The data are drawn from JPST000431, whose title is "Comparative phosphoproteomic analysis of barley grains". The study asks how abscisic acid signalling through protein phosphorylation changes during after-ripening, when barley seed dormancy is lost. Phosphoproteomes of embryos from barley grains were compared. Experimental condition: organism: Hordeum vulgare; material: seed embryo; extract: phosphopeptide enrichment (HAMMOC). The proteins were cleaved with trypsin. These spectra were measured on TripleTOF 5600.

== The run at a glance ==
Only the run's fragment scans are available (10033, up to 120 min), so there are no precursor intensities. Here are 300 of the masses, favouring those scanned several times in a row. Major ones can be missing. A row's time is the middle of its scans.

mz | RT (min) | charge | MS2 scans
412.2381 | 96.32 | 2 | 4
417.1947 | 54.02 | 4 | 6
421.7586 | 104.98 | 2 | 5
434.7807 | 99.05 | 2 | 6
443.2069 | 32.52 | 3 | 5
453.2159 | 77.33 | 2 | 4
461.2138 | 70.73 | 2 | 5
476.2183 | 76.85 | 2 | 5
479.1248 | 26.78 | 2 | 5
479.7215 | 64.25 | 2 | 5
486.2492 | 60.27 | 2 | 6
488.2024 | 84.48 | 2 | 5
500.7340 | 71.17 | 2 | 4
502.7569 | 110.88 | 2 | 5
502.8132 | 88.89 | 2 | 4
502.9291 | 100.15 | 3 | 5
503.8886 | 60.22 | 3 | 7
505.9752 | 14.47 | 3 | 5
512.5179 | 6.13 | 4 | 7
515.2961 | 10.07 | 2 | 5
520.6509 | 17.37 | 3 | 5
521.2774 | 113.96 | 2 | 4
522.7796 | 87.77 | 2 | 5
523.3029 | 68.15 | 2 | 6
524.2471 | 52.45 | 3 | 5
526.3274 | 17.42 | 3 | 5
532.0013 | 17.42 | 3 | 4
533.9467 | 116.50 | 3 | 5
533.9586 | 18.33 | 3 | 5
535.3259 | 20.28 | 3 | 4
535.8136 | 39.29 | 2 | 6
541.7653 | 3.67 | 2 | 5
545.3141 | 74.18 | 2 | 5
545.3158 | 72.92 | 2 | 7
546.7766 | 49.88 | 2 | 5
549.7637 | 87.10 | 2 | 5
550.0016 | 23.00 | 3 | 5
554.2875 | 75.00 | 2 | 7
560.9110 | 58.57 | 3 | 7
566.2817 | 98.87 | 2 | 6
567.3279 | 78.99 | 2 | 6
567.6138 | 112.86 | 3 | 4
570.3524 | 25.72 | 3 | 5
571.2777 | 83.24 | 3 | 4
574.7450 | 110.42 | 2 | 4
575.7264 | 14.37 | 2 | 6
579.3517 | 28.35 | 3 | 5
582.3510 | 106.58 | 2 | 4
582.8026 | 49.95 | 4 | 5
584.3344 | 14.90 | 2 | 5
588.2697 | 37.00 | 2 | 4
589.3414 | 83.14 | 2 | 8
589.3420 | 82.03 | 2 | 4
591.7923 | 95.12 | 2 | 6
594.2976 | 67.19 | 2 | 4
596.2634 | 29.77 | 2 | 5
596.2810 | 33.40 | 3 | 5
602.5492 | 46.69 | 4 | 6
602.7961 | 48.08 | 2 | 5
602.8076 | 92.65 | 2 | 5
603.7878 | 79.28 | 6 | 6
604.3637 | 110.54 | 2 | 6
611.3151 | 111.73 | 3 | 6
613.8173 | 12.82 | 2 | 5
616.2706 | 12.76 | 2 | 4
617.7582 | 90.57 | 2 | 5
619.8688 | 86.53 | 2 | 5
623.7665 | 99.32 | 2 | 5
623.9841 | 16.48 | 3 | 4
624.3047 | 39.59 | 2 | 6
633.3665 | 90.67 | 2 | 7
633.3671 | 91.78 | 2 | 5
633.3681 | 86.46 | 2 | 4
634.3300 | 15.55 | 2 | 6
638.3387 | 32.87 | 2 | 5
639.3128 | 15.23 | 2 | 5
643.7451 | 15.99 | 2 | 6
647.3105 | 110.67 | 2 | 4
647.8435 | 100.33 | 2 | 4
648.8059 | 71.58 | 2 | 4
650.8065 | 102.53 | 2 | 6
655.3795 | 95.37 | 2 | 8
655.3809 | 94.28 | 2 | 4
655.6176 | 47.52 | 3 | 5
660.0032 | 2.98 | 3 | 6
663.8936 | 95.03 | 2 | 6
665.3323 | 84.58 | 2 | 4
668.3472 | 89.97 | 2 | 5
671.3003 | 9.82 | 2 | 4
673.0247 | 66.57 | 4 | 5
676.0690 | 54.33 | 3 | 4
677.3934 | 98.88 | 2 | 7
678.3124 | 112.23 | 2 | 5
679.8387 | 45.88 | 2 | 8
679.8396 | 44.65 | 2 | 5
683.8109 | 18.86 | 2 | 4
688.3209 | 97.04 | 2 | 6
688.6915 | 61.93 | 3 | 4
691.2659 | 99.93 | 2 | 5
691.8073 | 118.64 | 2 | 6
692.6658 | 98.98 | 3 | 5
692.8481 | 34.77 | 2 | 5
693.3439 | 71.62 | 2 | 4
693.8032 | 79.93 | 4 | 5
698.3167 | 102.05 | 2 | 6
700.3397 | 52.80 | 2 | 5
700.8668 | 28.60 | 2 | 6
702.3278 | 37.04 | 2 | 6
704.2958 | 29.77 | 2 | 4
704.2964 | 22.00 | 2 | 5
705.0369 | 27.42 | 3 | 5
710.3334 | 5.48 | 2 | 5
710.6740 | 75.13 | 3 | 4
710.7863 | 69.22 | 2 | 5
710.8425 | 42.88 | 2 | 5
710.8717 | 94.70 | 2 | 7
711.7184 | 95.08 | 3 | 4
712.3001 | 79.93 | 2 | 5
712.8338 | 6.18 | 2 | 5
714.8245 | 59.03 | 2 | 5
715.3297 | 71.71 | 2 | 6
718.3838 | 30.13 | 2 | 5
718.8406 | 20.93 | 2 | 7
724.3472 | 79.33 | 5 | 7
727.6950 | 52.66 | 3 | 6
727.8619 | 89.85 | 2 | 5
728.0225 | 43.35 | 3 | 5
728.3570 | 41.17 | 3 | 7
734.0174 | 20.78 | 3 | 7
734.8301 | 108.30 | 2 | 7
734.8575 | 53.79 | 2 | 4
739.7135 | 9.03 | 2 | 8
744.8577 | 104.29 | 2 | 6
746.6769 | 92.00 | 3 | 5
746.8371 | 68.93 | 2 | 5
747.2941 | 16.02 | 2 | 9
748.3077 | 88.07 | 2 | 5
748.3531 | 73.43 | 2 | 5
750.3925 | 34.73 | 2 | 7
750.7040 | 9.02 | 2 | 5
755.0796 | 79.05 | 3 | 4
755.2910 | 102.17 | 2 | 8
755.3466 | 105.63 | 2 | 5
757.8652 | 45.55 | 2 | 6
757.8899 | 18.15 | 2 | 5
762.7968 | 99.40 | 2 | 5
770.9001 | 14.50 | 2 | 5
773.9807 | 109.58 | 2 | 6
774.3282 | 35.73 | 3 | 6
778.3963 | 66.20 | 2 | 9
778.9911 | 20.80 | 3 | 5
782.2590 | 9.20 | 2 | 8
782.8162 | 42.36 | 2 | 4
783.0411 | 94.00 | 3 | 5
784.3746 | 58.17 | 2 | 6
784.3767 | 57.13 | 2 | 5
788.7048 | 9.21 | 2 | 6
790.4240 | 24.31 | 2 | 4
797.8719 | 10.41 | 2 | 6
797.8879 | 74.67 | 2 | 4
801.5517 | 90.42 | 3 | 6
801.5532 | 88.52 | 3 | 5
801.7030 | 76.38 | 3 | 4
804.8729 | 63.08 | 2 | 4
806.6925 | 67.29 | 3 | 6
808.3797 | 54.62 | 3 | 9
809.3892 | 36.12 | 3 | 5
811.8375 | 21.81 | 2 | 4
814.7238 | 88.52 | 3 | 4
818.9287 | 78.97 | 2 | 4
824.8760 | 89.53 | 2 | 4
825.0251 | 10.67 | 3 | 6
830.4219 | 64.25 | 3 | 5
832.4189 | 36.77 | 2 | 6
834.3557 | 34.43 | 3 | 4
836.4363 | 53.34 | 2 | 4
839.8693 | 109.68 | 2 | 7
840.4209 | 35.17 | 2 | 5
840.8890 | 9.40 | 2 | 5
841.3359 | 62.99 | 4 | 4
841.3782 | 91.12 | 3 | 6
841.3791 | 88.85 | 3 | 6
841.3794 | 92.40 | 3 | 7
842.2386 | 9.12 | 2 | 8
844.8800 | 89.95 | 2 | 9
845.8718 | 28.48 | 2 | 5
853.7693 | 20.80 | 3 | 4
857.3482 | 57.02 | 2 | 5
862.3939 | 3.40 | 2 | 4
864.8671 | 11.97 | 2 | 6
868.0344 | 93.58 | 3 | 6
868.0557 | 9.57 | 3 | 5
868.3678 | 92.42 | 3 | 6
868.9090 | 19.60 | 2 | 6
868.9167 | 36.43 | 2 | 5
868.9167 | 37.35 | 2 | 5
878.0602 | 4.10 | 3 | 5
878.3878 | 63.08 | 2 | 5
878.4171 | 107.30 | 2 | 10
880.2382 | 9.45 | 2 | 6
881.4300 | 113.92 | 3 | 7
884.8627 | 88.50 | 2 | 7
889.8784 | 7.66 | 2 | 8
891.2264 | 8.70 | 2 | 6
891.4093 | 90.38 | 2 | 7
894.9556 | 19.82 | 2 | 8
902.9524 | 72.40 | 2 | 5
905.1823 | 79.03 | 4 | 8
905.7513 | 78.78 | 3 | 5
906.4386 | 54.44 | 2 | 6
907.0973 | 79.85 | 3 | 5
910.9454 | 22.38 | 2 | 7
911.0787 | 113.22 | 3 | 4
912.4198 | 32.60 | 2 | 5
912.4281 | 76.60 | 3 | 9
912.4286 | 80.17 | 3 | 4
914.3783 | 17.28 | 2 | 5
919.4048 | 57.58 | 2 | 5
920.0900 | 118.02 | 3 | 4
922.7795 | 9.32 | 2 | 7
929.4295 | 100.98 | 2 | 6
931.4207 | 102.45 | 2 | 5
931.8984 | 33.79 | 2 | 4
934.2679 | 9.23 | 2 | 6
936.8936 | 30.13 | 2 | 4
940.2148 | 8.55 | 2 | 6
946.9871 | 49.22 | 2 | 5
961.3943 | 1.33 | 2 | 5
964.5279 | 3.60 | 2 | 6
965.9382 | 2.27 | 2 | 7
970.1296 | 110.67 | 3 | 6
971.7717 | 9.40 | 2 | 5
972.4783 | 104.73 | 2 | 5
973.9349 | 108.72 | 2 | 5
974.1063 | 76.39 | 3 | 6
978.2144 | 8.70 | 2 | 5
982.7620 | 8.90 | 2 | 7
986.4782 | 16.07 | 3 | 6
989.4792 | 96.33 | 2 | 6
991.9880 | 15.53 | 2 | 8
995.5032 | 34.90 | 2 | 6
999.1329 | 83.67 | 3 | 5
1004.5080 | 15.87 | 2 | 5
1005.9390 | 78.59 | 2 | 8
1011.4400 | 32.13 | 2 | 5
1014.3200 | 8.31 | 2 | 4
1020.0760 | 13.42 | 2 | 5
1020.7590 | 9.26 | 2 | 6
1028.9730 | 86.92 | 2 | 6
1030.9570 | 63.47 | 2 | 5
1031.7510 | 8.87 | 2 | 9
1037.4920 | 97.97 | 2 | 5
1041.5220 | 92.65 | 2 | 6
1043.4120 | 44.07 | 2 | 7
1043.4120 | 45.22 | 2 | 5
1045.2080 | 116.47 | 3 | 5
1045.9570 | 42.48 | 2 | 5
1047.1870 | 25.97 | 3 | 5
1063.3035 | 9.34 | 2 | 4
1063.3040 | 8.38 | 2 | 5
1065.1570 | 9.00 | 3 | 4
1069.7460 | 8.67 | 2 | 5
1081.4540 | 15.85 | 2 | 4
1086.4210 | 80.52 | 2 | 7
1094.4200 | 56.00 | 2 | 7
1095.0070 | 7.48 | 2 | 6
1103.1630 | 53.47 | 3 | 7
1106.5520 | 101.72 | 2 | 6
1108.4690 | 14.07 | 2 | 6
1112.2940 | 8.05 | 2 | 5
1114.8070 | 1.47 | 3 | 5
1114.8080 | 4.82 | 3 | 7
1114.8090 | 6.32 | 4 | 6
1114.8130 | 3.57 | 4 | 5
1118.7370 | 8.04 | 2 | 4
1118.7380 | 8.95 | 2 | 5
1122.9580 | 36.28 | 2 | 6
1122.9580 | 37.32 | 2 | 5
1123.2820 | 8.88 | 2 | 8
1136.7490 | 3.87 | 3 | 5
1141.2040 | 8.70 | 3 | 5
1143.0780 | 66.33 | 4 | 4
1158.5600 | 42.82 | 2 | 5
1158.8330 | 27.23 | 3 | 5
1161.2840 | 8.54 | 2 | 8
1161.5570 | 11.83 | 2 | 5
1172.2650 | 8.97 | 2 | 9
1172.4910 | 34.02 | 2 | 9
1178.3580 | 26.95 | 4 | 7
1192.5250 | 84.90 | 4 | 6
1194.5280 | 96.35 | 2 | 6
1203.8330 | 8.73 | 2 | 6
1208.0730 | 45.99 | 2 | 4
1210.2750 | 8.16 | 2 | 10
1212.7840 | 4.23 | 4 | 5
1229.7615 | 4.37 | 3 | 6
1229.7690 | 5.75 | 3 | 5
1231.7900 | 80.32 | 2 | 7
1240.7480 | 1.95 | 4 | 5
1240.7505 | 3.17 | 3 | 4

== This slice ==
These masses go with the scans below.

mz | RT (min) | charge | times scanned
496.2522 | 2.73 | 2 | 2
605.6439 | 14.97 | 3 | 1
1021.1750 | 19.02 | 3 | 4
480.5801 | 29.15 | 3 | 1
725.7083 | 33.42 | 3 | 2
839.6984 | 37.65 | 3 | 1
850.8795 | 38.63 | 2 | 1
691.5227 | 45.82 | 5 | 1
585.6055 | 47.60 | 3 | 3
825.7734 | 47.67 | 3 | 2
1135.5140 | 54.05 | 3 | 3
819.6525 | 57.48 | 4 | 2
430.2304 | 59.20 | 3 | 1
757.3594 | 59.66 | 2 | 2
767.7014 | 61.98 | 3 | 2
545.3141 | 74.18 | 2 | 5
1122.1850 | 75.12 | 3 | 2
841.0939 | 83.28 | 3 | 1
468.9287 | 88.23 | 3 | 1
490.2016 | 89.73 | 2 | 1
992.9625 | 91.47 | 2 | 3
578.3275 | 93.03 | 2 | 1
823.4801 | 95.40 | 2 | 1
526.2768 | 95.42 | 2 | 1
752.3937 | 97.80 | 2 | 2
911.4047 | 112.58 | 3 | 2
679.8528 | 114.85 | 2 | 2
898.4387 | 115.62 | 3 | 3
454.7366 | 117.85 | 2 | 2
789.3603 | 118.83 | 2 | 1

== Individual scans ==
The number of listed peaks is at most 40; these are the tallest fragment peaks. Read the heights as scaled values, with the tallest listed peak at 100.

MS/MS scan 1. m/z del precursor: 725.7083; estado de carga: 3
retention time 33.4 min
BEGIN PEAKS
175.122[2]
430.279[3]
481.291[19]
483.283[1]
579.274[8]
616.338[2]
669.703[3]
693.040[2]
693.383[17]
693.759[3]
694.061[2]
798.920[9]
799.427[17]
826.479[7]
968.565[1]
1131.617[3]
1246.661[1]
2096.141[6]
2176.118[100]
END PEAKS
Possible peptides:
  VAART(ph)PPRDYAAPLGELAAR (90%)
Explained peaks: [(175.122, "y1"), (430.279, "y4"), (481.291, "b5-H3PO4"), (579.274, "b5"), (616.338, "y6"), (693.040, "parent-H3PO4^3"), (798.920, "y15^2"), (826.479, "y8"), (968.565, "y10"), (1131.617, "y11"), (1246.661, "y12")]

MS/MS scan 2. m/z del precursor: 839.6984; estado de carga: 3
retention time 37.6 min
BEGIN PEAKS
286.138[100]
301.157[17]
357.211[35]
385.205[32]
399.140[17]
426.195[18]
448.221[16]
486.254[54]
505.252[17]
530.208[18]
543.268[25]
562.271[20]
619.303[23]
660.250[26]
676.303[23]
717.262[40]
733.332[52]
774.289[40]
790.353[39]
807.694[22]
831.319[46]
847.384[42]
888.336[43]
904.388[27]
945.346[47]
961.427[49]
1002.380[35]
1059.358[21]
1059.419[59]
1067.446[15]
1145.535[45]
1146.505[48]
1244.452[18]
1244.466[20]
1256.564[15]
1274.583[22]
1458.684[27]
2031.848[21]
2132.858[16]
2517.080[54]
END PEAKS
Possible peptides:
  AVDVTGPDGSFVQGGAGGGGGGGGGFGS(ph)R (99%)
Explained peaks: [(286.138, "b3"), (301.157, "y3-H3PO4"), (357.211, "a4"), (385.205, "b4"), (399.140, "y3"), (486.254, "b5"), (505.252, "y5-H3PO4"), (530.208, "y13^2"), (543.268, "b6"), (562.271, "y6-H3PO4"), (619.303, "y7-H3PO4"), (660.250, "y6"), (676.303, "y8-H3PO4"), (717.262, "y7"), (733.332, "y9-H3PO4"), (774.289, "y8"), (790.353, "y10-H3PO4"), (831.319, "y9"), (847.384, "y11-H3PO4"), (888.336, "y10"), (904.388, "y12-H3PO4"), (945.346, "y11"), (961.427, "y13-H3PO4"), (1002.380, "y12"), (1059.419, "y13"), (1145.535, "b12"), (1146.505, "y16-H3PO4"), (1244.466, "y16"), (1256.564, "b13-NH3"), (1274.583, "y17-H3PO4"), (1458.684, "b16"), (2031.848, "y24"), (2132.858, "y25"), (2517.080, "parent")]

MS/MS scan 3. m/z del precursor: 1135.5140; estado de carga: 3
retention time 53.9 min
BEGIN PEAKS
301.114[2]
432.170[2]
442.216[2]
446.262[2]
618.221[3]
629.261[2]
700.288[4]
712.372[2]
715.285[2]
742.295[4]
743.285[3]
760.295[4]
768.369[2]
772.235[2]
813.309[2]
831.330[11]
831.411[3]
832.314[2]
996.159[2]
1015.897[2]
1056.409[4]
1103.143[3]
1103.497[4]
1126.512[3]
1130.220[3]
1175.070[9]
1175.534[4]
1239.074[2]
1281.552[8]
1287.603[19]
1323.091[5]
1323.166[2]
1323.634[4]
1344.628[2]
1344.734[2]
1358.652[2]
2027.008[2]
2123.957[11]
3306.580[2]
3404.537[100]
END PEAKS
Possible peptides:
  AMDGQDAAAPQPGAPPPHPSS(ph)PLTQQAMELEGK (60%)
  AMDGQDAAAPQPGAPPPHPSSPLT(ph)QQAMELEGK (15%)
  AMDGQDAAAPQPGAPPPHPS(ph)SPLTQQAMELEGK (15%)
The site of the modification is ambiguous.
Explained peaks (best match): [(301.114, "int(DGQ)"), (446.262, "y4"), (618.221, "b6"), (742.295, "b8-H2O"), (760.295, "b8"), (813.309, "b9-H2O"), (831.330, "b9"), (1126.512, "y21^2"), (1175.070, "y22^2"), (1239.074, "y23^2"), (1281.552, "b14"), (1287.603, "y24^2"), (1358.652, "y26^2"), (2123.957, "y19"), (3404.537, "parent")]

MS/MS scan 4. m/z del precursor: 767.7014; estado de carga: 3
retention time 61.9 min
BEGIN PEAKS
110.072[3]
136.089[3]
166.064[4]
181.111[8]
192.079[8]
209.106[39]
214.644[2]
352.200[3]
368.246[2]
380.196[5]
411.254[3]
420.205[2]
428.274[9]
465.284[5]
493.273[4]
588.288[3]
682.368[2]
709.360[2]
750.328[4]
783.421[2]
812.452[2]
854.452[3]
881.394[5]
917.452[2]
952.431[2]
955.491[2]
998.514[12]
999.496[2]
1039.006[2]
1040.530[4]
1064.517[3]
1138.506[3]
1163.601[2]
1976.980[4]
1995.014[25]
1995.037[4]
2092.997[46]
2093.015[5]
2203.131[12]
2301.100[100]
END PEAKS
Possible peptides:
  AHPGGPALSEFVWATGNT(ph)PRR (95%)
  AHPGGPALSEFVWAT(ph)GNTPRR (5%)
The site of the modification is ambiguous.
Explained peaks (best match): [(110.072, "imm(H)"), (181.111, "a2"), (209.106, "b2"), (214.644, "y3^2"), (380.196, "int(PGGPA)"), (411.254, "y3-NH3"), (420.205, "b5"), (428.274, "y3"), (588.288, "b7"), (682.368, "y6-H3PO4"), (783.421, "y7-H3PO4"), (854.452, "y8-H3PO4"), (881.394, "y7"), (917.452, "b10"), (952.431, "y8"), (1040.530, "y9-H3PO4"), (1064.517, "b11"), (1138.506, "y9"), (1163.601, "b12"), (1995.014, "y19-H3PO4"), (2092.997, "y19"), (2301.100, "parent")]

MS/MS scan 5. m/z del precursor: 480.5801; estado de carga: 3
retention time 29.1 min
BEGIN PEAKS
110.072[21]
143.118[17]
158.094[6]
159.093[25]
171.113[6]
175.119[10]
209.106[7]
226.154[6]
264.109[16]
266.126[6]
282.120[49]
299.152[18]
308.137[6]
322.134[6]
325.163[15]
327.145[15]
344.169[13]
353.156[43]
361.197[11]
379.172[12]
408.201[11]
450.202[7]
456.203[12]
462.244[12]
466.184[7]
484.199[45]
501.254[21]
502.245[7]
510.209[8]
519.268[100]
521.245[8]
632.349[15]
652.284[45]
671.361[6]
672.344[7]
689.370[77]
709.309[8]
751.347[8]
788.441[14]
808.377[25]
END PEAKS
Possible peptides:
  SGHAMPAVGLGTWR (99%)
Explained peaks: [(110.072, "imm(H)"), (143.118, "int(AV-CO)"), (158.094, "y1-NH3"), (159.093, "imm(W)"), (171.113, "int(AV)"), (175.119, "y1"), (264.109, "b3-H2O"), (266.126, "int(GHA)"), (282.120, "b3"), (325.163, "a4"), (344.169, "y2-NH3"), (353.156, "b4"), (361.197, "y2"), (456.203, "a5"), (462.244, "y3"), (466.184, "b5-H2O"), (484.199, "b5"), (501.254, "y4-H2O"), (502.245, "y4-NH3"), (519.268, "y4"), (632.349, "y5"), (652.284, "b7"), (671.361, "y6-H2O"), (672.344, "y6-NH3"), (689.370, "y6"), (751.347, "b8"), (788.441, "y7"), (808.377, "b9")]

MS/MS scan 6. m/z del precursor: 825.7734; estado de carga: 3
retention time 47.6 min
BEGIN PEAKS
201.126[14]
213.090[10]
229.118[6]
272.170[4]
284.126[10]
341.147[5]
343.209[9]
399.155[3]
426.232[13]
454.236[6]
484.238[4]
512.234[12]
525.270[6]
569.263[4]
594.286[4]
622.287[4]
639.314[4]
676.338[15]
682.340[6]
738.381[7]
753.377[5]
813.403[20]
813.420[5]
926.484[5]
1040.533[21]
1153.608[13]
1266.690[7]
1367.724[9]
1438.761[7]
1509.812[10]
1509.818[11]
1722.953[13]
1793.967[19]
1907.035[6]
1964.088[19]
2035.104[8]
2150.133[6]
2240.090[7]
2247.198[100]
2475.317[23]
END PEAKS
Possible peptides:
  DLPDAGLANVAATLINLHGFEAPR (99%)
Explained peaks: [(201.126, "a2"), (229.118, "b2"), (272.170, "y2"), (284.126, "int(PDA)"), (341.147, "int(PDAG)"), (343.209, "y3"), (454.236, "y4-H2O"), (484.238, "a5"), (512.234, "b5"), (525.270, "int(PDAGLA)"), (569.263, "b6"), (676.338, "y6"), (682.340, "b7"), (753.377, "b8"), (813.403, "y7"), (926.484, "y8"), (1040.533, "y9"), (1153.608, "y10"), (1266.690, "y11"), (1367.724, "y12"), (1438.761, "y13"), (1509.818, "y14"), (1722.953, "y16"), (1793.967, "y17"), (1907.035, "y18"), (1964.088, "y19"), (2035.104, "y20"), (2150.133, "y21"), (2247.198, "y22")]

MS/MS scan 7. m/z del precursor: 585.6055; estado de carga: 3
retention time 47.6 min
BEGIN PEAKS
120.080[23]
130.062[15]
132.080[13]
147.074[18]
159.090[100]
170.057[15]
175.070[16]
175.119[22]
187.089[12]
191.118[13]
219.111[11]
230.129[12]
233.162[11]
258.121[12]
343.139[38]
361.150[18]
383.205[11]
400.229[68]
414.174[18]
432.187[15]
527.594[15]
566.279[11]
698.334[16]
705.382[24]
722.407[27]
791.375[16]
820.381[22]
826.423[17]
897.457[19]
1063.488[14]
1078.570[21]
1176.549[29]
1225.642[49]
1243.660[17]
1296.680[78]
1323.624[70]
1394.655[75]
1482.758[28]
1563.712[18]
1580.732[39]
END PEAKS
Possible peptides:
  SSWAFLNEPRS(ph)PQR (99%)
Explained peaks: [(120.080, "imm(F)"), (147.074, "a2"), (159.090, "imm(W)"), (175.070, "b2"), (175.119, "y1"), (191.118, "int(AF-CO)"), (219.111, "int(AF)"), (230.129, "int(WA-CO)"), (258.121, "int(WA)"), (343.139, "b3-H2O"), (361.150, "b3"), (383.205, "y3-NH3"), (400.229, "y3"), (414.174, "b4-H2O"), (432.187, "b4"), (722.407, "y6-H3PO4"), (820.381, "y6"), (1078.570, "y9-H3PO4"), (1176.549, "y9"), (1225.642, "y10-H3PO4"), (1296.680, "y11-H3PO4"), (1323.624, "y10"), (1394.655, "y11"), (1482.758, "y12-H3PO4"), (1563.712, "y12-NH3"), (1580.732, "y12")]

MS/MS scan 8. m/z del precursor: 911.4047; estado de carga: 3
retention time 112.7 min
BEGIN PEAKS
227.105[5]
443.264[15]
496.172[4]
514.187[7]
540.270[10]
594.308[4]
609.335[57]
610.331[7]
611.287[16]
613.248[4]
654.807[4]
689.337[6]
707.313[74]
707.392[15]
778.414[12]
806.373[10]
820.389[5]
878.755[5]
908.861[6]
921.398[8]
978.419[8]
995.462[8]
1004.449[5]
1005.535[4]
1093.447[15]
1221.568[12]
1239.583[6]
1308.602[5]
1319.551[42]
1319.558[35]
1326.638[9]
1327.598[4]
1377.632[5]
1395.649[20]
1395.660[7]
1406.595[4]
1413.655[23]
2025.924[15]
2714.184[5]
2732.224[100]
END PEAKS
Possible peptides:
  SAGRPMMSN(deam)GEAESSHC(cam)VHC(cam)SIAKK (35%)
Explained peaks: [(654.807, "y11-H2O^2"), (1319.551, "b13"), (1326.638, "y11"), (1395.660, "y12-H2O"), (1406.595, "b14"), (1413.655, "y12")]

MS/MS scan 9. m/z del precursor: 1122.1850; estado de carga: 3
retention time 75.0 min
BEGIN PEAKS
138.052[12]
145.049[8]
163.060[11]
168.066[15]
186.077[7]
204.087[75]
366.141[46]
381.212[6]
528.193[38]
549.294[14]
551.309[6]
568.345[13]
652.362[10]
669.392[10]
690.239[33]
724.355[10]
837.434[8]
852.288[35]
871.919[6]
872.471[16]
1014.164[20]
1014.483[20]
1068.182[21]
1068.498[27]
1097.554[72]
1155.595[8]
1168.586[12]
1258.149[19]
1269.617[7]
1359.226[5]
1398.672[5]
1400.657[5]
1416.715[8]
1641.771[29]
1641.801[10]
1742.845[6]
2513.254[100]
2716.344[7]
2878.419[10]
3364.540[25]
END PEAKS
Possible peptides:
  VAVAN(HexNAc2Hex4)ITPGSMTAPYLNTQSFK (90%)
Explained peaks: [(138.052, "HexNAc fragment oxonium"), (168.066, "HexNAc-2H2O oxonium"), (186.077, "HexNAc-H2O oxonium"), (204.087, "HexNAc oxonium"), (366.141, "HexHexNAc oxonium"), (381.212, "y3"), (528.193, "Hex2HexNAc oxonium"), (549.294, "y9^2"), (551.309, "b6-NH3"), (568.345, "b6"), (652.362, "b7-NH3"), (669.392, "b7"), (724.355, "y6"), (837.434, "y7"), (871.919, "y16^2"), (1014.164, "Y4^3"), (1068.182, "Y5^3"), (1097.554, "y9"), (1155.595, "Y0^2"), (1168.586, "y10"), (1641.801, "y15"), (1742.845, "y16"), (2513.254, "Y1"), (2716.344, "Y2"), (2878.419, "Y3"), (3364.540, "parent")]

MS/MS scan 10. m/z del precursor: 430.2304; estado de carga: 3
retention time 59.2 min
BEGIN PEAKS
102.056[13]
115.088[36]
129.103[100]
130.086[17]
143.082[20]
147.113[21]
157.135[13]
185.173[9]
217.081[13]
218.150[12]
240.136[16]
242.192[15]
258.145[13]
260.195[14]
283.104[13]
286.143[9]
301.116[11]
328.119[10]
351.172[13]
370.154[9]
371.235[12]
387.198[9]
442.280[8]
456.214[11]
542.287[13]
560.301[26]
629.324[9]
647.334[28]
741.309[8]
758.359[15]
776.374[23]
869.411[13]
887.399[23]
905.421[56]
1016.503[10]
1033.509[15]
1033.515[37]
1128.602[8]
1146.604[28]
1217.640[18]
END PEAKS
Possible peptides:
  AAIKEESEGNLK (99%)
Explained peaks: [(102.056, "imm(E)"), (115.088, "a2"), (129.103, "y1-H2O"), (130.086, "y1-NH3"), (143.082, "b2"), (147.113, "y1"), (217.081, "int(ES)"), (240.136, "int(KE-H2O)"), (258.145, "int(KE)"), (260.195, "y2"), (283.104, "int(EGN-H2O)"), (301.116, "int(EGN)"), (542.287, "y5-H2O"), (560.301, "y5"), (629.324, "y6-H2O"), (647.334, "y6"), (758.359, "y7-H2O"), (776.374, "y7"), (887.399, "y8-H2O"), (905.421, "y8"), (1016.503, "y9-NH3"), (1033.515, "y9"), (1128.602, "y10-H2O"), (1146.604, "y10"), (1217.640, "y11")]

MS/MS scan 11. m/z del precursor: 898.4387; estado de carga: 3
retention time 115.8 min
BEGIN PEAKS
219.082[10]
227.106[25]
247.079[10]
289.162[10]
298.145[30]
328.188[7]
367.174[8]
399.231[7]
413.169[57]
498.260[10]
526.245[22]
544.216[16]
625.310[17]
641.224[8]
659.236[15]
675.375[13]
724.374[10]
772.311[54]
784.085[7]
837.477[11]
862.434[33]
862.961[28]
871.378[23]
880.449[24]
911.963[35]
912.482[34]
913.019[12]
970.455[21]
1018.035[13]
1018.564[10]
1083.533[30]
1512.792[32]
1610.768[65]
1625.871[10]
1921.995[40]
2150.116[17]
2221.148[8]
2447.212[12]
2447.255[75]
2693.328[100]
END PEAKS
Possible peptides:
  DMPEADIVVLPAGSPVTLDFRT(ph)NR (50%)
  DMPEADIVVLPAGS(ph)PVTLDFRTNR (35%)
  DMPEADIVVLPAGSPVT(ph)LDFRTNR (5%)
The site of the modification is ambiguous.
Explained peaks (best match): [(219.082, "a2"), (247.079, "b2"), (289.162, "y2"), (328.188, "int(DIV)"), (413.169, "int(PEAD)"), (544.216, "b5"), (641.224, "b6-H2O"), (659.236, "b6"), (675.375, "y5-H3PO4"), (772.311, "b7"), (862.434, "y15^2"), (862.961, "y16-H3PO4^2"), (871.378, "b8"), (911.963, "y16^2"), (970.455, "b9"), (1018.035, "y18^2"), (1083.533, "b10"), (1512.792, "y14-H3PO4"), (1610.768, "y14"), (1625.871, "y15-H3PO4"), (1921.995, "y17"), (2150.116, "y19"), (2221.148, "y20"), (2447.212, "y22")]

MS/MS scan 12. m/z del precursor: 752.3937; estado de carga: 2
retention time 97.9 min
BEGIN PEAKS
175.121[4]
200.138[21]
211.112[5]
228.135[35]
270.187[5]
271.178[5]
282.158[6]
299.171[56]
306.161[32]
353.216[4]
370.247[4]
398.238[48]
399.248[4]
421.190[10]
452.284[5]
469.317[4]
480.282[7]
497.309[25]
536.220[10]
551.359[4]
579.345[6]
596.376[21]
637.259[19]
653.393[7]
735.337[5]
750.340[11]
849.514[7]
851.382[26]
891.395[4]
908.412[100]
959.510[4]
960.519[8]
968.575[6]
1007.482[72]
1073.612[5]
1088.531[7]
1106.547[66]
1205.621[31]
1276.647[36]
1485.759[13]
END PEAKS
Possible peptides:
  NIAVVVGTITDDMR (99%)
Explained peaks: [(175.121, "y1"), (200.138, "a2"), (211.112, "b2-NH3"), (228.135, "b2"), (271.178, "a3"), (299.171, "b3"), (306.161, "y2"), (370.247, "a4"), (398.238, "b4"), (421.190, "y3"), (480.282, "b5-NH3"), (497.309, "b5"), (536.220, "y4"), (579.345, "b6-NH3"), (596.376, "b6"), (637.259, "y5"), (653.393, "b7"), (750.340, "y6"), (849.514, "b9-H2O"), (851.382, "y7"), (891.395, "y8-NH3"), (908.412, "y8"), (968.575, "b10"), (1007.482, "y9"), (1088.531, "y10-H2O"), (1106.547, "y10"), (1205.621, "y11"), (1276.647, "y12")]

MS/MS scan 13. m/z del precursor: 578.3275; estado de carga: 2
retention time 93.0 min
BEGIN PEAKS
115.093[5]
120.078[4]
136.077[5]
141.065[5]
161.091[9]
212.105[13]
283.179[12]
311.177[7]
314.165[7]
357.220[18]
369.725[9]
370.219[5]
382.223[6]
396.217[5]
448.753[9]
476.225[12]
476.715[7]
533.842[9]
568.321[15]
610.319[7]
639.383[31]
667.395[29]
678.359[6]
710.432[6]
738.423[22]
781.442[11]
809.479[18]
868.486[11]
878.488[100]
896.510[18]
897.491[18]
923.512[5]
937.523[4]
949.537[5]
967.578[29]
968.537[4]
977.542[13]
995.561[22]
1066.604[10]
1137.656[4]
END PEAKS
Possible peptides:
  TVRPGGVAASVAA (99%)
Explained peaks: [(161.091, "y2"), (212.105, "int(PGG)"), (357.220, "b3"), (448.753, "b10^2"), (568.321, "b6"), (667.395, "b7"), (710.432, "a8"), (738.423, "b8"), (809.479, "b9"), (878.488, "b10-H2O"), (896.510, "b10"), (937.523, "y11-H2O"), (977.542, "b11-H2O"), (995.561, "b11"), (1066.604, "b12")]

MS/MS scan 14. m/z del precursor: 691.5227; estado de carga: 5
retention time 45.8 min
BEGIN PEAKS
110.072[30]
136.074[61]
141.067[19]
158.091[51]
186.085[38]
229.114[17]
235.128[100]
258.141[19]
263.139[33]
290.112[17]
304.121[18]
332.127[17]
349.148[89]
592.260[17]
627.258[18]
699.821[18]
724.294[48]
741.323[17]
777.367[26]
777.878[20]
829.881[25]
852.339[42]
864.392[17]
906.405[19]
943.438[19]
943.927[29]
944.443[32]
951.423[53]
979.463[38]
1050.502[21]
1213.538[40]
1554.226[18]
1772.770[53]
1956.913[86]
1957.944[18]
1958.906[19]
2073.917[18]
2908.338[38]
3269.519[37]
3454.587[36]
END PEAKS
Possible peptides:
  NAYVVPHSESADQVALDIEYHHNMYASHQK (60%)
Explained peaks: [(110.072, "imm(H)"), (136.074, "imm(Y)"), (158.091, "a2"), (186.085, "b2"), (258.141, "y2-NH3"), (263.139, "int(YV)"), (332.127, "b3-NH3"), (349.148, "b3"), (699.821, "b13^2"), (864.392, "y7"), (943.438, "y15^2"), (979.463, "b9-H2O"), (1772.770, "y14"), (1956.913, "y16")]

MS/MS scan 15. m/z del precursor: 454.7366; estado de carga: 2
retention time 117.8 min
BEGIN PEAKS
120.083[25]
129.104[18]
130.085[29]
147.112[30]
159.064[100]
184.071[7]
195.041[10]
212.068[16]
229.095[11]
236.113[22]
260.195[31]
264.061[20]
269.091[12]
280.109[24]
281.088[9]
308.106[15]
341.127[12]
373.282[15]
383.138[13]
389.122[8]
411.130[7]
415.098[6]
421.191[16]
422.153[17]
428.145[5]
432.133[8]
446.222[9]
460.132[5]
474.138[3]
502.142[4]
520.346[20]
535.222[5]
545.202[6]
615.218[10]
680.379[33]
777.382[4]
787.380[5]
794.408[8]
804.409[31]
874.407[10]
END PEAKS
Possible peptides:
  NNC(cam)FLIK (99%)
Explained peaks: [(120.083, "imm(F)"), (130.085, "y1-NH3"), (147.112, "y1"), (212.068, "b2-NH3"), (229.095, "b2"), (260.195, "y2"), (373.282, "y3"), (389.122, "b3"), (421.191, "int(C(cam)FL)"), (446.222, "parent-NH3^2"), (520.346, "y4"), (680.379, "y5"), (777.382, "y6-NH3"), (794.408, "y6")]

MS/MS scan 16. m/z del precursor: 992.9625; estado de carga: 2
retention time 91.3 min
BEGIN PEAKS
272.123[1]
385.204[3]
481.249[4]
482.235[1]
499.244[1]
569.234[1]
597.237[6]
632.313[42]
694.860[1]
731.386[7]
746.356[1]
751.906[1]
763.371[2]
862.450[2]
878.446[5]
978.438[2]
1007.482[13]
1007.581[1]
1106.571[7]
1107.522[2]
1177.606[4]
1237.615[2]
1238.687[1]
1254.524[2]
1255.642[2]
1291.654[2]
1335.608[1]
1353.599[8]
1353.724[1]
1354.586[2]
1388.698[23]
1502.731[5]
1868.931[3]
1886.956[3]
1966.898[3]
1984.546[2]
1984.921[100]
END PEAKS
Possible peptides:
  TTS(ph)LNPNAVEFVPSC(cam)LR (40%)
  T(ph)TSLNPNAVEFVPSC(cam)LR (35%)
  TT(ph)SLNPNAVEFVPSC(cam)LR (25%)
The site of the modification is ambiguous.
Explained peaks (best match): [(272.123, "b3-H3PO4"), (385.204, "b4-H3PO4"), (499.244, "b5-H3PO4"), (569.234, "a5"), (597.237, "b5"), (632.313, "y5"), (694.860, "y12^2"), (731.386, "y6"), (878.446, "y7"), (978.438, "b9"), (1007.482, "y8"), (1106.571, "y9"), (1177.606, "y10"), (1254.524, "b11"), (1255.642, "b12-H3PO4"), (1291.654, "y11"), (1335.608, "b12-H2O"), (1353.599, "b12"), (1388.698, "y12"), (1502.731, "y13"), (1984.921, "parent")]

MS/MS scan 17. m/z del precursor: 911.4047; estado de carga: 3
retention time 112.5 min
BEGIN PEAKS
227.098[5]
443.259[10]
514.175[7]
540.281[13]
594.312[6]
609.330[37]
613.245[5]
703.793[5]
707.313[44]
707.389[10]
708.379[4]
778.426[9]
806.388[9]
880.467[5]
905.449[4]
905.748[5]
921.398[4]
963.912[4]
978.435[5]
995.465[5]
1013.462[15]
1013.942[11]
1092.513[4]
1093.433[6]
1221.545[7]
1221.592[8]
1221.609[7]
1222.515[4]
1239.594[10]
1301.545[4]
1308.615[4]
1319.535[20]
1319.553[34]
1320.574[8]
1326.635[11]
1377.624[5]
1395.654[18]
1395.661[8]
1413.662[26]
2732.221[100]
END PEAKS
Possible peptides:
  SAGRPMMSN(deam)GEAESSHC(cam)VHC(cam)SIAKK (45%)
Explained peaks: [(703.793, "b14^2"), (1221.592, "y10-H2O"), (1239.594, "y10"), (1301.545, "b13-H2O"), (1308.615, "y11-H2O"), (1319.535, "b13"), (1326.635, "y11"), (1395.661, "y12-H2O"), (1413.662, "y12")]

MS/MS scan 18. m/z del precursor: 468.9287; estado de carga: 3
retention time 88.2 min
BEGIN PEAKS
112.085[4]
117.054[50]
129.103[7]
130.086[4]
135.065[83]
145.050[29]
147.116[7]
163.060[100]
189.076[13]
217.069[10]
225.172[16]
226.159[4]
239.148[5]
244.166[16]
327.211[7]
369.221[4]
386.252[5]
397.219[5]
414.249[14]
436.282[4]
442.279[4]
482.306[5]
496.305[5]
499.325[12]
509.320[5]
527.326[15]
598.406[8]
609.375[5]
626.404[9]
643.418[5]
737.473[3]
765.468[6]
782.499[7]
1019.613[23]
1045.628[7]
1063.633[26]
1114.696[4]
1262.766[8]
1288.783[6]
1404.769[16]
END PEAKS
Possible peptides:
  RLGSLVRPTT(ph)PK (75%)
  RLGSLVRPT(ph)TPK (20%)
The site of the modification is ambiguous.
Explained peaks (best match): [(129.103, "y1-H2O"), (130.086, "y1-NH3"), (244.166, "y2"), (327.211, "b3"), (386.252, "a4"), (397.219, "b4-NH3"), (414.249, "b4"), (509.320, "b5-H2O"), (527.326, "b5"), (598.406, "a6"), (609.375, "b6-NH3"), (626.404, "b6"), (765.468, "b7-NH3"), (782.499, "b7"), (1063.633, "b10-H3PO4"), (1404.769, "parent")]

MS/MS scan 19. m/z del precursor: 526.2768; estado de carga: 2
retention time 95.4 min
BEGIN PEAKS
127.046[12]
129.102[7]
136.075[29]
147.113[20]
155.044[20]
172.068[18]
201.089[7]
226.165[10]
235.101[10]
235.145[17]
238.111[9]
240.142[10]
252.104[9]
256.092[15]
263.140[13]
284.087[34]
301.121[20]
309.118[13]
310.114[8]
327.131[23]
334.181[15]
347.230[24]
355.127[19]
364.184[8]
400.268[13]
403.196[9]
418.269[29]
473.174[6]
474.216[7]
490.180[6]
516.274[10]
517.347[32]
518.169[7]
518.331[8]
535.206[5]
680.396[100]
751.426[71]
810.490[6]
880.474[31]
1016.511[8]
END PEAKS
Possible peptides:
  GNEAYVASIK (99%)
Explained peaks: [(129.102, "y1-H2O"), (136.075, "imm(Y)"), (147.113, "y1"), (155.044, "b2-NH3"), (172.068, "b2"), (235.145, "int(YV-CO)"), (263.140, "int(YV)"), (284.087, "b3-NH3"), (347.230, "y3"), (355.127, "b4-NH3"), (418.269, "y4"), (535.206, "b5"), (680.396, "y6"), (751.426, "y7"), (880.474, "y8")]

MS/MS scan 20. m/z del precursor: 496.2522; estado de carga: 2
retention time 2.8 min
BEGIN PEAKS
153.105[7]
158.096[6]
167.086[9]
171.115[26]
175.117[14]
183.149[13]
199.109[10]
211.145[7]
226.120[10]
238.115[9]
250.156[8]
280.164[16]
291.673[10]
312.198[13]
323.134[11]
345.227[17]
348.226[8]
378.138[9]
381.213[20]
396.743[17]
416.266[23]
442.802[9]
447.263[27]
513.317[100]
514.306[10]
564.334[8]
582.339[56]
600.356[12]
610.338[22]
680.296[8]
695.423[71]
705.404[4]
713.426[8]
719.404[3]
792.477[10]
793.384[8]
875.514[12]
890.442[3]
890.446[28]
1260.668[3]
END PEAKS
Possible peptides:
  TPLS(ph)PAGLR (99%)
Explained peaks: [(158.096, "y1-NH3"), (171.115, "a2"), (175.117, "y1"), (183.149, "int(PL-CO)"), (199.109, "b2"), (211.145, "int(PL)"), (226.120, "int(PAG)"), (291.673, "y6-H3PO4^2"), (312.198, "b3"), (345.227, "y3"), (381.213, "b4-H3PO4"), (396.743, "y8-H3PO4^2"), (416.266, "y4"), (447.263, "parent-H3PO4^2"), (513.317, "y5"), (582.339, "y6-H3PO4"), (695.423, "y7-H3PO4"), (719.404, "b8-H3PO4"), (792.477, "y8-H3PO4"), (793.384, "y7"), (890.446, "y8")]

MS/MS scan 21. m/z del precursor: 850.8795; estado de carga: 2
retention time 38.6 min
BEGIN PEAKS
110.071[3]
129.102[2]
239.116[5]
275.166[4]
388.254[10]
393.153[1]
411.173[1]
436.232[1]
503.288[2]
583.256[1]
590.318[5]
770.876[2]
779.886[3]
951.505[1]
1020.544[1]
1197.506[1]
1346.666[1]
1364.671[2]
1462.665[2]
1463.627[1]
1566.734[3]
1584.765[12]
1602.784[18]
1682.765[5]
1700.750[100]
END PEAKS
Possible peptides:
  HTGDATS(ph)FTISDLGAK (60%)
  HTGDATSFT(ph)ISDLGAK (25%)
The site of the modification is ambiguous.
Explained peaks (best match): [(110.071, "imm(H)"), (129.102, "y1-H2O"), (239.116, "b2"), (388.254, "y4"), (393.153, "b4-H2O"), (411.173, "b4"), (503.288, "y5"), (583.256, "b6"), (590.318, "y6"), (951.505, "y9"), (1020.544, "y10-H3PO4"), (1364.671, "y14-H3PO4"), (1462.665, "y14")]

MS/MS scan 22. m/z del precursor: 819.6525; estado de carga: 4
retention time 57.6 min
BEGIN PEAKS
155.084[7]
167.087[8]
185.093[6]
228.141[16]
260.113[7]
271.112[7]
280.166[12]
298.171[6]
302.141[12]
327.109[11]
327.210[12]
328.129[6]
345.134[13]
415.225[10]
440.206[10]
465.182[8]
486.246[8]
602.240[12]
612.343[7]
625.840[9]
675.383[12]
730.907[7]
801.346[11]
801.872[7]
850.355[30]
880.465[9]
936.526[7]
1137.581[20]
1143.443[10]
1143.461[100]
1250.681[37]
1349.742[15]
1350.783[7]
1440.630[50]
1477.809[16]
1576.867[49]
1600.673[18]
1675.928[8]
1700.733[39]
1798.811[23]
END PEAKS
Possible peptides:
  ATEIAIVTHGSGIVQVVC(cam)PSIPSGAGGDHGHHD (90%)
Explained peaks: [(155.084, "b2-H2O"), (185.093, "int(PS)"), (415.225, "b4"), (465.182, "y4"), (602.240, "y5"), (625.840, "b13^2"), (675.383, "b14^2"), (850.355, "y17^2"), (936.526, "b9"), (1137.581, "b12"), (1143.461, "y12"), (1250.681, "b13"), (1349.742, "b14"), (1440.630, "y15"), (1477.809, "b15"), (1576.867, "b16"), (1600.673, "y16"), (1675.928, "b17"), (1798.811, "y18")]

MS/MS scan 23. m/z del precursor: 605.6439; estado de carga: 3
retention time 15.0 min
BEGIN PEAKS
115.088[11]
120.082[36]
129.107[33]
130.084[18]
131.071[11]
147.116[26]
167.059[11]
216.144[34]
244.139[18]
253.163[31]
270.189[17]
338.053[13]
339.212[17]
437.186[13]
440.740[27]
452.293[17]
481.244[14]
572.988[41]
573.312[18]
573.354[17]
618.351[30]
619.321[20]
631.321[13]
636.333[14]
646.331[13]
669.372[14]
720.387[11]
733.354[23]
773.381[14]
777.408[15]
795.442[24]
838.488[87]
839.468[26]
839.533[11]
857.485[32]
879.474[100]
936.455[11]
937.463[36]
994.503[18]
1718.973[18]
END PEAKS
Possible peptides:
  LRS(ph)LSALDSRPGTFSK (85%)
  LRSLS(ph)ALDSRPGTFSK (5%)
The site of the modification is ambiguous.
Explained peaks (best match): [(120.082, "imm(F)"), (130.084, "y1-NH3"), (216.144, "int(SR-CO)"), (244.139, "int(SR)"), (253.163, "b2-NH3"), (270.189, "b2"), (339.212, "b3-H3PO4"), (437.186, "b3"), (452.293, "b4-H3PO4"), (572.988, "parent-H3PO4^3"), (618.351, "b12-H3PO4^2"), (619.321, "y6-NH3"), (636.333, "y6"), (773.381, "y14^2"), (838.488, "b8-H3PO4"), (879.474, "y8"), (936.455, "b8"), (994.503, "y9")]

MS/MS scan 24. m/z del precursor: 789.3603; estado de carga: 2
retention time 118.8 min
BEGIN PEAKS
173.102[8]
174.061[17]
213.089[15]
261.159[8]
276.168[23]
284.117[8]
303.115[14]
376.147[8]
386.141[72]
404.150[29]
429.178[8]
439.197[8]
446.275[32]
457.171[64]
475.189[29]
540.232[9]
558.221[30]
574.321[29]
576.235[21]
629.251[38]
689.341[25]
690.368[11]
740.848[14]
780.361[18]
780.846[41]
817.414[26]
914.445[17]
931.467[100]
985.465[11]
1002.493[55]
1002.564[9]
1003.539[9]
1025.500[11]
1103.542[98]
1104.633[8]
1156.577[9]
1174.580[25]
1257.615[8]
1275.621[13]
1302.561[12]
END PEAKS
Possible peptides:
  (ac)-METATANQDQGLTR (90%)
Explained peaks: [(174.061, "b1"), (276.168, "y2"), (376.147, "a3"), (386.141, "b3-H2O"), (404.150, "b3"), (446.275, "y4"), (457.171, "b4-H2O"), (475.189, "b4"), (558.221, "b5-H2O"), (574.321, "y5"), (576.235, "b5"), (629.251, "b6-H2O"), (780.361, "parent-H2O^2"), (780.846, "parent-NH3^2"), (817.414, "y7"), (914.445, "y8-NH3"), (931.467, "y8"), (985.465, "y9-NH3"), (1002.493, "y9"), (1103.542, "y10"), (1156.577, "y11-H2O"), (1174.580, "y11"), (1257.615, "y12-H2O"), (1275.621, "y12"), (1302.561, "b12")]

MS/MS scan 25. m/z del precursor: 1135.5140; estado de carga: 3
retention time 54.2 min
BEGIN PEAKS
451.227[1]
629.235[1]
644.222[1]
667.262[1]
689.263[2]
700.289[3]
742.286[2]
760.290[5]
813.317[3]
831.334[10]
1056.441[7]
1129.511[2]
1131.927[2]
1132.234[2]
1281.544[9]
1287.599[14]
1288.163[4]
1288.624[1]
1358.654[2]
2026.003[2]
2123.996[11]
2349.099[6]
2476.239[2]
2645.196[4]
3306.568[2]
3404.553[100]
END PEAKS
Possible peptides:
  AMDGQDAAAPQPGAPPPHPSS(ph)PLTQQAMELEGK (40%)
  AMDGQDAAAPQPGAPPPHPSSPLT(ph)QQAMELEGK (10%)
  AMDGQDAAAPQPGAPPPHPS(ph)SPLTQQAMELEGK (10%)
The site of the modification is ambiguous.
Explained peaks (best match): [(451.227, "int(PQPGA)"), (689.263, "b7"), (742.286, "b8-H2O"), (760.290, "b8"), (813.317, "b9-H2O"), (831.334, "b9"), (1056.441, "b11"), (1129.511, "parent-H2O^3"), (1281.544, "b14"), (1287.599, "y24^2"), (1358.654, "y26^2"), (2026.003, "y19-H3PO4"), (2123.996, "y19"), (2349.099, "y22"), (2476.239, "y24-H3PO4"), (2645.196, "y25")]

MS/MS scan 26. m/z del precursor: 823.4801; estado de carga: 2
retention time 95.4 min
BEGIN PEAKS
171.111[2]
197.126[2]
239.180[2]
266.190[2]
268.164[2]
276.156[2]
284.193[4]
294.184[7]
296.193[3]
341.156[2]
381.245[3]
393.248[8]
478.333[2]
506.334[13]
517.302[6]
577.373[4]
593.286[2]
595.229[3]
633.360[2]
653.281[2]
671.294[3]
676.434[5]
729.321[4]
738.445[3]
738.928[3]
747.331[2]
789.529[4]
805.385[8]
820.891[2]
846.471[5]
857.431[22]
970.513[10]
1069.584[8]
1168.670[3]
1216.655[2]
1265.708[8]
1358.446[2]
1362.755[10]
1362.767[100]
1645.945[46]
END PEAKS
Possible peptides:
  GLLPPVVLPQDLQEK (99%)
Explained peaks: [(171.111, "b2"), (197.126, "int(PV)"), (266.190, "b3-H2O"), (276.156, "y2"), (284.193, "b3"), (381.245, "b4"), (393.248, "int(PPVV)"), (506.334, "int(PPVVL)"), (517.302, "y4"), (577.373, "b6"), (633.360, "y11^2"), (676.434, "b7"), (789.529, "b8"), (857.431, "y7"), (970.513, "y8"), (1069.584, "y9"), (1168.670, "y10"), (1265.708, "y11"), (1362.767, "y12"), (1645.945, "parent")]

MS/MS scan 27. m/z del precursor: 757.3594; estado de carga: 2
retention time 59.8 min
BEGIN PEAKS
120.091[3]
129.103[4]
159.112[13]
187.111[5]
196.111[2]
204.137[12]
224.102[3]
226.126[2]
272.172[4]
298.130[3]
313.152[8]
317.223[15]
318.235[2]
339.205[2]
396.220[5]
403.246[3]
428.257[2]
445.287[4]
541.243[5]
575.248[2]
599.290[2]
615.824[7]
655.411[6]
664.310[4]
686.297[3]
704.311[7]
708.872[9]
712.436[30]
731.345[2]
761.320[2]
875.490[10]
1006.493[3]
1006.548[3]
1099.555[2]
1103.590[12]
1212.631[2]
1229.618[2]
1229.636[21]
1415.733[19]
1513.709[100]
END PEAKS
Possible peptides:
  SVGS(ph)PMYGPLQIGK (99%)
Explained peaks: [(129.103, "y1-H2O"), (159.112, "a2"), (187.111, "b2"), (204.137, "y2"), (313.152, "b4-H3PO4"), (317.223, "y3"), (339.205, "int(PLQ)"), (428.257, "y4-NH3"), (541.243, "b6-H3PO4"), (655.411, "y6"), (664.310, "y12^2"), (704.311, "b7-H3PO4"), (712.436, "y7"), (761.320, "b8-H3PO4"), (875.490, "y8"), (1006.548, "y9"), (1103.590, "y10"), (1212.631, "b12-H3PO4"), (1229.636, "y12-H3PO4"), (1513.709, "parent")]

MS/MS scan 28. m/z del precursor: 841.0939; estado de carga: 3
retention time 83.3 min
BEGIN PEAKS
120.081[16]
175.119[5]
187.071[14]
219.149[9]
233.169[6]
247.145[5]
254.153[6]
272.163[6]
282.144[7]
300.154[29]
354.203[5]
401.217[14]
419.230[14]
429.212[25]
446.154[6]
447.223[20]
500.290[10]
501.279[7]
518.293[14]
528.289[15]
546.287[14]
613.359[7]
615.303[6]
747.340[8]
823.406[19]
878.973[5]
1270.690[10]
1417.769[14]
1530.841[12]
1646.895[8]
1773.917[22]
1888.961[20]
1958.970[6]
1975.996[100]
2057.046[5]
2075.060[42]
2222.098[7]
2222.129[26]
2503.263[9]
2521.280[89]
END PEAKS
Possible peptides:
  EGLFVSDQDLFTNANTRPIVER (99%)
Explained peaks: [(120.081, "imm(F)"), (175.119, "y1"), (187.071, "b2"), (219.149, "int(FV-CO)"), (247.145, "int(FV)"), (272.163, "a3"), (282.144, "b3-H2O"), (300.154, "b3"), (419.230, "a4"), (429.212, "b4-H2O"), (446.154, "int(SDQD)"), (447.223, "b4"), (528.289, "b5-H2O"), (546.287, "b5"), (613.359, "y5"), (615.303, "b6-H2O"), (1270.690, "y11"), (1417.769, "y12"), (1530.841, "y13"), (1773.917, "y15"), (1888.961, "y16"), (1958.970, "y17-NH3"), (1975.996, "y17"), (2057.046, "y18-H2O"), (2075.060, "y18"), (2222.129, "y19"), (2521.280, "parent")]

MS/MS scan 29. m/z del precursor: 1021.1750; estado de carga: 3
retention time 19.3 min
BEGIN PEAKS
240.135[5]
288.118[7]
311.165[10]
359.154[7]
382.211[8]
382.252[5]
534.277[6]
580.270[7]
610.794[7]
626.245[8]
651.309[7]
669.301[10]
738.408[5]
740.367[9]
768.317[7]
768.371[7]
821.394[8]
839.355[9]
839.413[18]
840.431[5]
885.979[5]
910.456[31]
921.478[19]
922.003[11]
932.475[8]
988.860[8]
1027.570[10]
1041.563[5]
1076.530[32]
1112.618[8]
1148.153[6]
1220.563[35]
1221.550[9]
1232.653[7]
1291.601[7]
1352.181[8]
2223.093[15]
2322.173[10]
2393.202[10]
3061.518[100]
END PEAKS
Possible peptides:
  TADAPAAAAVAPPAREPAAAAPAAAAAAAGAS(ph)PSK (65%)
  TADAPAAAAVAPPAREPAAAAPAAAAAAAGASPS(ph)K (25%)
The site of the modification is ambiguous.
Explained peaks (best match): [(240.135, "int(APA)"), (288.118, "b3"), (359.154, "b4"), (382.211, "int(PAAAA)"), (580.270, "b7-H2O"), (610.794, "y14^2"), (626.245, "y6"), (651.309, "b8-H2O"), (740.367, "b9"), (768.317, "y8"), (839.355, "y9"), (839.413, "b10"), (910.456, "b11"), (921.478, "b21^2"), (1076.530, "y24^2"), (1220.563, "y14"), (1291.601, "y15"), (1352.181, "y31^2"), (2223.093, "y25"), (2322.173, "y26"), (2393.202, "y27"), (3061.518, "parent")]

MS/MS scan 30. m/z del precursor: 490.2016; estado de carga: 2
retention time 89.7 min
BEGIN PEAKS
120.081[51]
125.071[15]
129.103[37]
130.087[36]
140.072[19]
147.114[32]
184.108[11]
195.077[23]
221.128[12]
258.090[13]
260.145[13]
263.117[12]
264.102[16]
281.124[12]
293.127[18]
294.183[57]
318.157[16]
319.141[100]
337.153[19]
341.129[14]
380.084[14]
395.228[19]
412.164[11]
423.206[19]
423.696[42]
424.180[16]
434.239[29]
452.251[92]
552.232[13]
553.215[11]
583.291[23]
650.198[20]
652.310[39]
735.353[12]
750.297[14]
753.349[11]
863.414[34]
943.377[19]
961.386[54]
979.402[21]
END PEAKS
Possible peptides:
  QTS(ph)MGTFK (95%)
Explained peaks: [(120.081, "imm(F)"), (129.103, "y1-H2O"), (130.087, "y1-NH3"), (147.114, "y1"), (294.183, "y2"), (380.084, "b3-NH3"), (395.228, "y3"), (434.239, "y4-H2O"), (452.251, "y4"), (583.291, "y5"), (652.310, "y6-H3PO4"), (750.297, "y6"), (753.349, "y7-H3PO4"), (979.402, "parent")]

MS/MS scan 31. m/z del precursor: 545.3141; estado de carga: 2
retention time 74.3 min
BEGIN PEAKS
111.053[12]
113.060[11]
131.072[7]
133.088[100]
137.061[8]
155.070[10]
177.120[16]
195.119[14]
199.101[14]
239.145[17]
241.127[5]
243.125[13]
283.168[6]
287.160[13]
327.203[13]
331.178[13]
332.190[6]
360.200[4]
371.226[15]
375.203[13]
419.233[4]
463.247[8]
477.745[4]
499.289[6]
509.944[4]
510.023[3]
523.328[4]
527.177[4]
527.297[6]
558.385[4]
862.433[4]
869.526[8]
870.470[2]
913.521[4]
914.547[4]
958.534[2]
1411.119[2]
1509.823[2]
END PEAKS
Possible peptides: no peptide assigned

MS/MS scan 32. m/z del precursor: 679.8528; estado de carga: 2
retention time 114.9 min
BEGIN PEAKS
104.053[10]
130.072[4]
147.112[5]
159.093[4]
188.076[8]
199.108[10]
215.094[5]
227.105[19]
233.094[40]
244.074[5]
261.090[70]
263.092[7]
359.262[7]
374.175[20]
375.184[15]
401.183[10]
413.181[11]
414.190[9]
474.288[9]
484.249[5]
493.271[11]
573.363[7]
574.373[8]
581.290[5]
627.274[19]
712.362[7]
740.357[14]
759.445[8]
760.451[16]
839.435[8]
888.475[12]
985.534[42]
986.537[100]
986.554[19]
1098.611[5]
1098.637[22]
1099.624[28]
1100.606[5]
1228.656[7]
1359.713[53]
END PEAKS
Possible peptides:
  MELPEWVDIVK (99%)
Explained peaks: [(104.053, "imm(M)"), (147.112, "y1"), (159.093, "imm(W)"), (233.094, "a2"), (261.090, "b2"), (359.262, "y3"), (374.175, "b3"), (401.183, "int(WVD)"), (413.181, "int(PEW)"), (474.288, "y4"), (493.271, "y8^2"), (573.363, "y5"), (627.274, "int(PEWVD)"), (740.357, "int(PEWVDI)"), (759.445, "y6"), (888.475, "y7"), (985.534, "y8"), (1098.611, "y9")]

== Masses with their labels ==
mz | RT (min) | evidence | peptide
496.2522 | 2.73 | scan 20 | TPLS(ph)PAGLR
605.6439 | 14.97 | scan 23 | LRS(ph)LSALDSRPGTFSK (site uncertain)
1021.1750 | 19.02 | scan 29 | TADAPAAAAVAPPAREPAAAAPAAAAAAAGAS(ph)PSK (site uncertain)
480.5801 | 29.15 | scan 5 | SGHAMPAVGLGTWR
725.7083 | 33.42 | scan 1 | VAART(ph)PPRDYAAPLGELAAR
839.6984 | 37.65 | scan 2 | AVDVTGPDGSFVQGGAGGGGGGGGGFGS(ph)R
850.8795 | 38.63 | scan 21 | HTGDATS(ph)FTISDLGAK (site uncertain)
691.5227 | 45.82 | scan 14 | NAYVVPHSESADQVALDIEYHHNMYASHQK (uncertain)
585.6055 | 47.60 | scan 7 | SSWAFLNEPRS(ph)PQR
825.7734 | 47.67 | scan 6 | DLPDAGLANVAATLINLHGFEAPR
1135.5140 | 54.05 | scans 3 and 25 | AMDGQDAAAPQPGAPPPHPSS(ph)PLTQQAMELEGK (site uncertain)
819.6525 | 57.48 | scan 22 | ATEIAIVTHGSGIVQVVC(cam)PSIPSGAGGDHGHHD
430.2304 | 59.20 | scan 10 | AAIKEESEGNLK
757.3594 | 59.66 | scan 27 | SVGS(ph)PMYGPLQIGK
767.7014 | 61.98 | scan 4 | AHPGGPALSEFVWATGNT(ph)PRR (site uncertain)
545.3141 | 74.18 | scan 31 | unknown
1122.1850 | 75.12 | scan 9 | VAVAN(HexNAc2Hex4)ITPGSMTAPYLNTQSFK
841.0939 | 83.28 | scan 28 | EGLFVSDQDLFTNANTRPIVER
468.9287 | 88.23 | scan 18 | RLGSLVRPTT(ph)PK (site uncertain)
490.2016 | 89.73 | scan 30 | QTS(ph)MGTFK
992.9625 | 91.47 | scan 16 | TTS(ph)LNPNAVEFVPSC(cam)LR (site uncertain)
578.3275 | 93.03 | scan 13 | TVRPGGVAASVAA
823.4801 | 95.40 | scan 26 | GLLPPVVLPQDLQEK
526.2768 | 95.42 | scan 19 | GNEAYVASIK
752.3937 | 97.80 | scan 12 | NIAVVVGTITDDMR
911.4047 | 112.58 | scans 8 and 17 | SAGRPMMSN(deam)GEAESSHC(cam)VHC(cam)SIAKK (only a guess)
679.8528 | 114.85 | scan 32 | MELPEWVDIVK
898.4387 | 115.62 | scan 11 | DMPEADIVVLPAGSPVTLDFRT(ph)NR (site uncertain)
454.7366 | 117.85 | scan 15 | NNC(cam)FLIK
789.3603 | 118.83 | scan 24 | (ac)-METATANQDQGLTR